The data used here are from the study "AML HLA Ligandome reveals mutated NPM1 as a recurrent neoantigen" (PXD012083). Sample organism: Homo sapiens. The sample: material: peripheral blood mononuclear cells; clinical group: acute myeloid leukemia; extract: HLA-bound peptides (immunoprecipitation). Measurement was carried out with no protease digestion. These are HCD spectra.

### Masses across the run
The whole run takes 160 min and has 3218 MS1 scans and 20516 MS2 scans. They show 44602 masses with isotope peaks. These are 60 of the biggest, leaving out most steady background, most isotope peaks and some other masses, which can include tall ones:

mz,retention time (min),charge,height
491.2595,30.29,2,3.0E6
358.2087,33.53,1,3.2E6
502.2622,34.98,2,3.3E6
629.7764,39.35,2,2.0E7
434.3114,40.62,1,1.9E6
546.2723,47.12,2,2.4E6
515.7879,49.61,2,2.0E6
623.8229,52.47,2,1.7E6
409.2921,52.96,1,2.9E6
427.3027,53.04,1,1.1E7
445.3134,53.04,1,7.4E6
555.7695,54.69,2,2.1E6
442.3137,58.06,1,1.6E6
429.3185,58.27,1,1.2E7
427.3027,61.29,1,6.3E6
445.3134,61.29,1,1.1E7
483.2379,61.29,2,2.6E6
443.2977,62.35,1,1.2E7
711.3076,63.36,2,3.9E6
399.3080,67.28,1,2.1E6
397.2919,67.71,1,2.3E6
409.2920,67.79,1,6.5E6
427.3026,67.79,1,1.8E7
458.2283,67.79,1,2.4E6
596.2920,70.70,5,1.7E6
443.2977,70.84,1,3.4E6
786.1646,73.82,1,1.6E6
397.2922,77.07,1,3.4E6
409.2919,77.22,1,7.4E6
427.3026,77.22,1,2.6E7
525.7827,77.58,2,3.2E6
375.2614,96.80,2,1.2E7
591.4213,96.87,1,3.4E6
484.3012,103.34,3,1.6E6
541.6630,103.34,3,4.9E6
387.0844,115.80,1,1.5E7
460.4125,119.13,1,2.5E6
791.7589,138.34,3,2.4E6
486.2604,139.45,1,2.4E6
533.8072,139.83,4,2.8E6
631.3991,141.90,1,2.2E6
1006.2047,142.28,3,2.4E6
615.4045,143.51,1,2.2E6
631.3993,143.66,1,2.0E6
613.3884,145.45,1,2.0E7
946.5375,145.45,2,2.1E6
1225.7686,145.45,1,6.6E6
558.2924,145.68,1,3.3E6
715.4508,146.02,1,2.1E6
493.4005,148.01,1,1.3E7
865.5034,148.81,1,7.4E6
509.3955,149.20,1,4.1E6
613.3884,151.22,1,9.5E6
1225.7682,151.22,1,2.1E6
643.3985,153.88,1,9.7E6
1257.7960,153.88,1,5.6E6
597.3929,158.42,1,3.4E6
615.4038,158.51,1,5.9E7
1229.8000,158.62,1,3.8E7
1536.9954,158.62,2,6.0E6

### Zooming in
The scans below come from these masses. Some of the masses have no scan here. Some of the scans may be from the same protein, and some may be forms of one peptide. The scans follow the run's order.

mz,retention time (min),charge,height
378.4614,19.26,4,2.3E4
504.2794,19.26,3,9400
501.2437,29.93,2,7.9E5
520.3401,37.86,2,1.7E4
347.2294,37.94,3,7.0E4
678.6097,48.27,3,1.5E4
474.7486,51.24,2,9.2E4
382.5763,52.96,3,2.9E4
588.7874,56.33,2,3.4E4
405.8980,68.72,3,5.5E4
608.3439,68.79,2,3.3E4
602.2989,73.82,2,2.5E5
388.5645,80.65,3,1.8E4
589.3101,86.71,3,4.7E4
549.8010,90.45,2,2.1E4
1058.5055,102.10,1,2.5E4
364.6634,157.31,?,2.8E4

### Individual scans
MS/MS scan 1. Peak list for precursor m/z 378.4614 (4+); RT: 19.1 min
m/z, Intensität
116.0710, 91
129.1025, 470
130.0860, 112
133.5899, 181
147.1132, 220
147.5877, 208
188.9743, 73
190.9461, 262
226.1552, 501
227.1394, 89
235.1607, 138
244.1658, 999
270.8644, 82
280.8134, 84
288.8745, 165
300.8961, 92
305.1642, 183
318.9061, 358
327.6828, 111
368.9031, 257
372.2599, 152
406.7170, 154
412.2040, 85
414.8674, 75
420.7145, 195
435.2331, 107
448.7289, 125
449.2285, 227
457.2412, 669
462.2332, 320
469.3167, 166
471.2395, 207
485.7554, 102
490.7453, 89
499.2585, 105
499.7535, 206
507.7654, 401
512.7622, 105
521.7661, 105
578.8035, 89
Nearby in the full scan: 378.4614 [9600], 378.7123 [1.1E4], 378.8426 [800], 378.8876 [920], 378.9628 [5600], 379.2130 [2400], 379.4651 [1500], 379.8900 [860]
Potential peptides:
* RHGFREGTTPKPK: 99%
Protein: Large ribosomal subunit protein eL37 (RPL37, P61927)
Peak assignments:
* 244.1658 = y2
* 226.1552 = y2-H2O
* 129.1025 = y1-H2O
* 462.2332 = b8-H2O++
* 147.1132 = y1
* 147.5877 = b2++
* 471.2395 = b8++
* 420.7145 = b7++
* 469.3167 = y4
* 372.2599 = y3
* 235.1607 = y4++
* 130.0860 = y1-NH3
* 327.6828 = b5++
* 512.7622 = b9-H2O++
* 521.7661 = b9++
* 227.1394 = y2-NH3
* 412.2040 = b7-NH3++
* 280.8134 = b7+++

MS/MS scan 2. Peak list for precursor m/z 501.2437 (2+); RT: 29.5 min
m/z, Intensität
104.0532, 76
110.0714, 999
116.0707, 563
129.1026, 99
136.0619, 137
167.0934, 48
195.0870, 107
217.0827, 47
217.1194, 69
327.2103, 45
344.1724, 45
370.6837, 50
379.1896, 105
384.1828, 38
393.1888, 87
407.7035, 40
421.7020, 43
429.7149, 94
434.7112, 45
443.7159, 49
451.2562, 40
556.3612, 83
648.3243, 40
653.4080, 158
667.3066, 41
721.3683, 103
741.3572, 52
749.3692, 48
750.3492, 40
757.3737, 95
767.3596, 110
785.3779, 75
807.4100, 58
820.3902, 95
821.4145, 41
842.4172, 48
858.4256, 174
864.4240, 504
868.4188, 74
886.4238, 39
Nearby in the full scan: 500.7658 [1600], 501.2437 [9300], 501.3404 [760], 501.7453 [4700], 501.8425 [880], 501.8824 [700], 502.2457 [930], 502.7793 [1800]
Potential peptides:
* HGFREGTTP: 95%
Protein: Large ribosomal subunit protein eL37 (RPL37, P61927)
Peak assignments:
* 110.0714 = imm H
* 116.0707 = y1
* 864.4240 = y8
* 858.4256 = a8
* 767.3596 = b7-H2O
* 195.0870 = b2
* 757.3737 = a7
* 393.1888 = b7++
* 785.3779 = b7
* 868.4188 = b8-H2O
* 217.1194 = y2
* 807.4100 = y7
* 443.7159 = b8++
* 167.0934 = a2
* 434.7112 = b8-H2O++
* 667.3066 = b6-NH3
* 886.4238 = b8
* 384.1828 = b7-H2O++

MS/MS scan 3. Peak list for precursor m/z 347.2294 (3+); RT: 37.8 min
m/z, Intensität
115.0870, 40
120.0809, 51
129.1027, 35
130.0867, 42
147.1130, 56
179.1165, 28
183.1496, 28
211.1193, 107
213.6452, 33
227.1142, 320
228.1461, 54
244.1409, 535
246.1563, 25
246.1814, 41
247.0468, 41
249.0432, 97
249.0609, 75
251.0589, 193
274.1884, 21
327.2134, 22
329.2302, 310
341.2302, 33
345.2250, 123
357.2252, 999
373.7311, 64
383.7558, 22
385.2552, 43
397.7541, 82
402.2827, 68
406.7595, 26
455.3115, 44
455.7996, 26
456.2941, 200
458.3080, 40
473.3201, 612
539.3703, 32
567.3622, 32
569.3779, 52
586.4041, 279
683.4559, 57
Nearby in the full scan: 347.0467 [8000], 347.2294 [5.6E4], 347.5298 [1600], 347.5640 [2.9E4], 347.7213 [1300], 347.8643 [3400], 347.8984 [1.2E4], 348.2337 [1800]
Potential peptides:
* SRLPLARVK: 99%
Protein: DNA polymerase epsilon subunit 4 (POLE4, Q9NR33)
Peak assignments:
* 357.2252 = b3
* 473.3201 = y4
* 244.1409 = b2
* 227.1142 = b2-NH3
* 329.2302 = a3
* 586.4041 = y5
* 456.2941 = y4-NH3
* 397.7541 = b7++
* 402.2827 = y3
* 683.4559 = y6
* 147.1130 = y1
* 228.1461 = internal AR
* 569.3779 = y5-NH3
* 455.3115 = y4-H2O
* 385.2552 = y3-NH3
* 130.0867 = y1-NH3
* 246.1814 = y2
* 129.1027 = y1-H2O
* 341.2302 = precursor-H2O+++
* 567.3622 = b5
* 539.3703 = a5
* 179.1165 = b3++
* 327.2134 = internal ARV

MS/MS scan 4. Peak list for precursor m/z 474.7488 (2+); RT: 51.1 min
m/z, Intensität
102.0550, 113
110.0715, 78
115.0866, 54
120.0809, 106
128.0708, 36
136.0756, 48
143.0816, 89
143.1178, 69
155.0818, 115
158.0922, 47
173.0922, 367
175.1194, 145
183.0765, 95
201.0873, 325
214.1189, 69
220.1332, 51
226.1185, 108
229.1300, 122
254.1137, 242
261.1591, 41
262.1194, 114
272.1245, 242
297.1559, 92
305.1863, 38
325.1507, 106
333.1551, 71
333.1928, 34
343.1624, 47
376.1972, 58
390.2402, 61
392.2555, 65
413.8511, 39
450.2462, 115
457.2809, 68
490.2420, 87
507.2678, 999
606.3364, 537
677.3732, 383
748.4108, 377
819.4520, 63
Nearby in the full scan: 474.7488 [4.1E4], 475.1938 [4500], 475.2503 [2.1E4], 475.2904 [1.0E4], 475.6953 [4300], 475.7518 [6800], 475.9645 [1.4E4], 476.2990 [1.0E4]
Potential peptides: none found

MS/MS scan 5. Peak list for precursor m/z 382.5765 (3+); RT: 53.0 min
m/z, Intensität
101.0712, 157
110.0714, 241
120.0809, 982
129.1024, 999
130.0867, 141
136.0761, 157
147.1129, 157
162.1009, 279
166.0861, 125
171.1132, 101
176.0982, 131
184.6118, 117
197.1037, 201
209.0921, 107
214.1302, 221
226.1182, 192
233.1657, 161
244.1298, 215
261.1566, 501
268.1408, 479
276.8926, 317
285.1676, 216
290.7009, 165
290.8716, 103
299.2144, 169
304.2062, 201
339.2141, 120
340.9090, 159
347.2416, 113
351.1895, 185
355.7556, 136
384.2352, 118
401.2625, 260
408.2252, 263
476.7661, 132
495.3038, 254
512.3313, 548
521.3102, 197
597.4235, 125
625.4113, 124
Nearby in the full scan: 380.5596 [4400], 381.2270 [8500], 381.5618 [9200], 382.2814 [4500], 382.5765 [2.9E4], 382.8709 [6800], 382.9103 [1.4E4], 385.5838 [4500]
Potential peptides:
* QRVKILFNK: 99%
Protein: Polypyrimidine tract-binding protein 1 (PTBP1, P26599)
Peak assignments:
* 129.1024 = y1-H2O
* 120.0809 = imm F
* 512.3313 = b4
* 261.1566 = y2
* 268.1408 = b2-NH3
* 408.2252 = y3
* 495.3038 = b4-NH3
* 285.1676 = b2
* 244.1298 = y2-NH3
* 304.2062 = b5-H2O++
* 521.3102 = y4
* 101.0712 = a1
* 147.1129 = y1
* 130.0867 = y1-NH3
* 597.4235 = a5
* 625.4113 = b5
* 384.2352 = b3

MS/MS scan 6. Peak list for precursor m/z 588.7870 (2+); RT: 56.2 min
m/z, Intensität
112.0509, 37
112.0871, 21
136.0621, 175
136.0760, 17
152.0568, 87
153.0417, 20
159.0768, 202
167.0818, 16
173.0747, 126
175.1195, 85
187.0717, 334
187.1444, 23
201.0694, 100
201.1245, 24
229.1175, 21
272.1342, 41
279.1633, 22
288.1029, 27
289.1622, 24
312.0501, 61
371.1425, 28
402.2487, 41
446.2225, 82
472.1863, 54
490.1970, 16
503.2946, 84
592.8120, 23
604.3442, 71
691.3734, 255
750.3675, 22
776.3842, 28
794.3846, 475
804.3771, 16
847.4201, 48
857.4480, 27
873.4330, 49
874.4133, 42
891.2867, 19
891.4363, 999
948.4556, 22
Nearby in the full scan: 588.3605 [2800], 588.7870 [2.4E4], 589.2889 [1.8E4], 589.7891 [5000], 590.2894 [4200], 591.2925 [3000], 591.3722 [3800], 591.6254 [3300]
Potential peptides:
* DAVPCSTTINR: 99%
Protein: SWI/SNF-related matrix-associated actin-dependent regulator of chromatin subfamily B member 1 (SMARCB1, Q12824)
Peak assignments:
* 891.4363 = y8
* 794.3846 = y7
* 187.0717 = b2
* 691.3734 = y6
* 159.0768 = a2
* 173.0747 = internal PC-CO
* 201.0694 = internal PC
* 175.1195 = y1
* 503.2946 = y4
* 446.2225 = y8++
* 604.3442 = y5
* 873.4330 = y8-H2O
* 874.4133 = y8-NH3
* 402.2487 = y3
* 272.1342 = y2-NH3
* 288.1029 = internal PCS
* 289.1622 = y2
* 112.0871 = imm R-NH3
* 490.1970 = internal PCSTT

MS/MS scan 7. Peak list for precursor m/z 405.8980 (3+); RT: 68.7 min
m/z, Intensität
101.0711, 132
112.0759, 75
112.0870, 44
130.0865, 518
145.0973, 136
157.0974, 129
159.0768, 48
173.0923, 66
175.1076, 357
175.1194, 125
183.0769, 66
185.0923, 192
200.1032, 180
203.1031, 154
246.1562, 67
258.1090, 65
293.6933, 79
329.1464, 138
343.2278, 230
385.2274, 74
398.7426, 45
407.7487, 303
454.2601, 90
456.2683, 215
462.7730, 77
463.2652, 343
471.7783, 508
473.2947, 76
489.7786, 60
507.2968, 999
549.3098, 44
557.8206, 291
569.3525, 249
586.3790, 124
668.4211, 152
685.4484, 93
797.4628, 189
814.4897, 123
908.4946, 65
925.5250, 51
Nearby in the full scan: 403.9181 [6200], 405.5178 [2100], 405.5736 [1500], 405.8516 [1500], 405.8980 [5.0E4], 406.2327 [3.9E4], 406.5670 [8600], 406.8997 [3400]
Potential peptides:
* TTAQEVLARAR: 99%
Protein: DNA replication factor Cdt1 (CDT1, Q9H211)
Peak assignments:
* 507.2968 = y9++
* 471.7783 = y8++
* 175.1076 = a2
* 463.2652 = y8-NH3++
* 407.7487 = y7++
* 557.8206 = y10++
* 569.3525 = y5-NH3
* 343.2278 = y6++
* 456.2683 = y4-NH3
* 185.0923 = b2-H2O
* 797.4628 = y7-NH3
* 200.1032 = internal AQ
* 203.1031 = b2
* 668.4211 = y6-NH3
* 329.1464 = internal AQE
* 145.0973 = internal TA-CO
* 101.0711 = imm Q
* 175.1194 = y1
* 586.3790 = y5
* 814.4897 = y7
* 685.4484 = y6
* 293.6933 = y5++
* 462.7730 = y8-H2O++
* 473.2947 = y4
* 385.2274 = y3-NH3
* 246.1562 = y2
* 173.0923 = internal TA
* 258.1090 = internal QE
* 925.5250 = y8-NH3
* 398.7426 = y7-H2O++
* 112.0870 = imm R-NH3
* 549.3098 = y10-NH3++

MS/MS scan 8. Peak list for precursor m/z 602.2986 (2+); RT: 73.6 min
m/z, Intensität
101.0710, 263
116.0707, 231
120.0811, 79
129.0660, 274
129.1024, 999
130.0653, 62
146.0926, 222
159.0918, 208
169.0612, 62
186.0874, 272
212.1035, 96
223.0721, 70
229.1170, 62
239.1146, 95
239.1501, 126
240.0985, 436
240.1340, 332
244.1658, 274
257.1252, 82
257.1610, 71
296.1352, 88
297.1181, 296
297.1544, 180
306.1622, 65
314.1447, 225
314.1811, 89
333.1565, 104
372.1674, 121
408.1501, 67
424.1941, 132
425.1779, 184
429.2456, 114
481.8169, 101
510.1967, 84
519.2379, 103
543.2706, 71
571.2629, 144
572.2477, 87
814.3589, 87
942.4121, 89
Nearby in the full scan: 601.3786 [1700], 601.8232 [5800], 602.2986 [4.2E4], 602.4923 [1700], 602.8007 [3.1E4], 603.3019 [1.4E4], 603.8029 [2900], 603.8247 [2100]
Potential peptides:
* QQGQFWGQKP: 99%
Protein: Heterogeneous nuclear ribonucleoprotein U (HNRNPU, Q00839)
Peak assignments:
* 240.0985 = b2-NH3
* 297.1181 = b3-NH3
* 244.1658 = y2
* 186.0874 = internal QG
* 101.0710 = a1
* 116.0707 = y1
* 314.1447 = b3
* 159.0918 = imm W
* 425.1779 = b4-NH3
* 571.2629 = b5-H2O
* 424.1941 = b4-H2O
* 372.1674 = internal WGQ
* 429.2456 = y4
* 333.1565 = internal GQF
* 519.2379 = internal GQFW
* 239.1146 = b2-H2O
* 314.1811 = internal GQK
* 296.1352 = b3-H2O
* 814.3589 = b7-H2O
* 572.2477 = b5-NH3
* 257.1252 = b2
* 120.0811 = imm F
* 257.1610 = internal QK

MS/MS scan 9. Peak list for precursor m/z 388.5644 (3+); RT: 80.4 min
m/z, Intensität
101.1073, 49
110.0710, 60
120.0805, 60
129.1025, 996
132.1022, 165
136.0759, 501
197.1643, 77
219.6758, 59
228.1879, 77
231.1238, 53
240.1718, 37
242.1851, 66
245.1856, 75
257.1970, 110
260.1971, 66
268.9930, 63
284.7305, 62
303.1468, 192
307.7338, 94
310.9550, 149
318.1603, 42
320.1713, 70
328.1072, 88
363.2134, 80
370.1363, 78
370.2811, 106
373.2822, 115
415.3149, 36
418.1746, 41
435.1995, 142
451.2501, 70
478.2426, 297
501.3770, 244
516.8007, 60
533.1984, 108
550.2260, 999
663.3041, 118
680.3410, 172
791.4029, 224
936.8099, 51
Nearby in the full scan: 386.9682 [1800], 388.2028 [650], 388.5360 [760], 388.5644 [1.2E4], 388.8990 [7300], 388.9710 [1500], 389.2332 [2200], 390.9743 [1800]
Potential peptides:
* YRDDLKKLL: 99%
Protein: Protein S100-A8 (S100A8, P05109)
Peak assignments:
* 550.2260 = b4
* 136.0759 = imm Y
* 501.3770 = y4
* 791.4029 = b6
* 303.1468 = b2-NH3
* 132.1022 = y1
* 435.1995 = b3
* 663.3041 = b5
* 373.2822 = y3
* 257.1970 = internal KK
* 533.1984 = b4-NH3
* 370.2811 = internal LKK
* 307.7338 = y5++
* 245.1856 = y2
* 451.2501 = b7-H2O++
* 320.1713 = b2
* 242.1851 = internal LK
* 516.8007 = b8++
* 101.1073 = imm K
* 418.1746 = b3-NH3

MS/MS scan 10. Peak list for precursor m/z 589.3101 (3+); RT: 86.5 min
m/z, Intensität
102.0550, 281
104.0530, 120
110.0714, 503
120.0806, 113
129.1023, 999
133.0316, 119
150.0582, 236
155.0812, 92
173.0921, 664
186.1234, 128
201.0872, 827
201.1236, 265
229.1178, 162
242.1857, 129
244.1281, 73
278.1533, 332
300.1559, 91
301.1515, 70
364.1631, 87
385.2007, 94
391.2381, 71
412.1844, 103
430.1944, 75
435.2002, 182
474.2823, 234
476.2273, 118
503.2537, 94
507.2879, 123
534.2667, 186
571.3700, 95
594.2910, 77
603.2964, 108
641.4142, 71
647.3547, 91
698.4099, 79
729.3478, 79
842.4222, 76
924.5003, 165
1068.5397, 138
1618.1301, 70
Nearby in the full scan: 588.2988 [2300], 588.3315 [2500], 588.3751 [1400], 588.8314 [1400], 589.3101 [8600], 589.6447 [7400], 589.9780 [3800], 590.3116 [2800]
Potential peptides:
* AEVEGKDLPEHAVLKM: 99%
Protein: Heterogeneous nuclear ribonucleoprotein U (HNRNPU, Q00839)
Peak assignments:
* 201.0872 = b2
* 173.0921 = a2
* 110.0714 = imm H
* 278.1533 = y2
* 102.0550 = imm E
* 201.1236 = internal EV-CO
* 150.0582 = y1
* 534.2667 = internal PEHAV
* 435.2002 = internal PEHA
* 924.5003 = y8
* 229.1178 = internal EV
* 1068.5397 = b10
* 242.1857 = internal LK
* 186.1234 = internal GK
* 104.0530 = imm M
* 603.2964 = b11++
* 300.1559 = b3
* 647.3547 = internal PEHAVL
* 364.1631 = internal PEH
* 698.4099 = y6
* 729.3478 = b7
* 594.2910 = b11-H2O++
* 842.4222 = b8
* 430.1944 = internal EGKD
* 244.1281 = internal KD
* 391.2381 = y3
* 301.1515 = internal GKD

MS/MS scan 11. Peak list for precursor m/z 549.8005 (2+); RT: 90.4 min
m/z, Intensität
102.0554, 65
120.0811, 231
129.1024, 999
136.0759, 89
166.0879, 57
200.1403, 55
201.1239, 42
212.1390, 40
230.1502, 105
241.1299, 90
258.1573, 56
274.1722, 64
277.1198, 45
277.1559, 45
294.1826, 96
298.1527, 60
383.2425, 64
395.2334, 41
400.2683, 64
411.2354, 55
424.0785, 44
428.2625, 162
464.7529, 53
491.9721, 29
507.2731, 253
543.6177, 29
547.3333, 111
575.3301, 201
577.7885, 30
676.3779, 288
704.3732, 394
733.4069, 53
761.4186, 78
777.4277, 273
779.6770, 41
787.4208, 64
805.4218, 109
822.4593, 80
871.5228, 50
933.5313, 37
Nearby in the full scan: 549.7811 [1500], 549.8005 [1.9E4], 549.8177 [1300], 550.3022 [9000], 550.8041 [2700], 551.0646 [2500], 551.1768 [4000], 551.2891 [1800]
Potential peptides:
* TRGIFETKF: 99%
Protein: Hexokinase HKDC1 (HKDC1, Q2TB90) (or a close relative)
Peak assignments:
* 704.3732 = b6
* 676.3779 = a6
* 777.4277 = a7
* 120.0811 = imm F
* 575.3301 = b5
* 428.2625 = b4
* 805.4218 = b7
* 294.1826 = y2
* 241.1299 = b2-NH3
* 102.0554 = imm E
* 787.4208 = b7-H2O
* 400.2683 = a4
* 298.1527 = b3-NH3
* 166.0879 = y1
* 258.1573 = b2
* 411.2354 = b4-NH3
* 277.1559 = y2-NH3
* 395.2334 = y3
* 933.5313 = b8

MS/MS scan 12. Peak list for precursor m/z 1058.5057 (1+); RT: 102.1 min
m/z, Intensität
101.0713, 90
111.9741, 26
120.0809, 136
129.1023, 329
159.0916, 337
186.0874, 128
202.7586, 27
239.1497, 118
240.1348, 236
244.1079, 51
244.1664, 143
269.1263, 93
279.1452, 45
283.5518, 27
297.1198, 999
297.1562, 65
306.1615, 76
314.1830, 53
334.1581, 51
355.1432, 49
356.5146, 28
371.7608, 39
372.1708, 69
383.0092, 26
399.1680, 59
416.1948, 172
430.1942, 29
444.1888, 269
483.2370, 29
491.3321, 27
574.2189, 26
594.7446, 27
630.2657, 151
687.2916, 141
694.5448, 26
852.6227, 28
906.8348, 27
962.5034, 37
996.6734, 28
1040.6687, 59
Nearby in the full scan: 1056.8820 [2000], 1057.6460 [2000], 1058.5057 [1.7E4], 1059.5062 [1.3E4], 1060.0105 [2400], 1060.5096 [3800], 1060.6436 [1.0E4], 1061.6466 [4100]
Potential peptides:
* (pyro)-QGQFWGQKP: 98%
Protein: Heterogeneous nuclear ribonucleoprotein U (HNRNPU, Q00839)
Peak assignments:
* 297.1198 = b3
* 159.0916 = imm W
* 444.1888 = b4
* 416.1948 = a4
* 630.2657 = b5
* 244.1664 = y2
* 687.2916 = b6
* 120.0809 = imm F
* 186.0874 = internal GQ
* 269.1263 = a3
* 101.0713 = imm Q
* 306.1615 = internal FW-CO
* 314.1830 = internal GQK
* 334.1581 = internal FW
* 244.1079 = internal WG

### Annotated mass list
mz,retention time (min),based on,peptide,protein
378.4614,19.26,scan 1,RHGFREGTTPKPK,RPL37
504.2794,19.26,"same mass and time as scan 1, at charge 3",RHGFREGTTPKPK,RPL37
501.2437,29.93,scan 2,HGFREGTTP,RPL37
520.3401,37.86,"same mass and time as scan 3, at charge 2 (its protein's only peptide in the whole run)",SRLPLARVK,POLE4 (rests on one peptide)
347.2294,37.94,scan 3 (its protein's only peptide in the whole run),SRLPLARVK,POLE4 (rests on one peptide)
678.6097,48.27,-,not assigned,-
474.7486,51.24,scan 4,not assigned,-
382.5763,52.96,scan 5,QRVKILFNK,PTBP1
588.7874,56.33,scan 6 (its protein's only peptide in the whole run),DAVPCSTTINR,SMARCB1 (rests on one peptide)
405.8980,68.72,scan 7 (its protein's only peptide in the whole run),TTAQEVLARAR,CDT1 (rests on one peptide)
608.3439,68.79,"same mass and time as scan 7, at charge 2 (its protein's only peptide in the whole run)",TTAQEVLARAR,CDT1 (rests on one peptide)
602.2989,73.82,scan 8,QQGQFWGQKP,HNRNPU
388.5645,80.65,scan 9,YRDDLKKLL,S100A8
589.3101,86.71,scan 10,AEVEGKDLPEHAVLKM,HNRNPU
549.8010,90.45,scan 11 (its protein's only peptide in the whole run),TRGIFETKF,HKDC1 (or a close relative) (rests on one peptide)
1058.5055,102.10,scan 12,(pyro)-QGQFWGQKP,HNRNPU
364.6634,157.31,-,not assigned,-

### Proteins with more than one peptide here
- Scans 1 and 2: 2 peptides of Large ribosomal subunit protein eL37 (RPL37, P61927). These scans cover residues 75-87 of its 97 residues.
- Scans 8, 10 and 12: 3 peptides of Heterogeneous nuclear ribonucleoprotein U (HNRNPU, Q00839). These scans cover residues 621-636 and 806-815 of its 825 residues.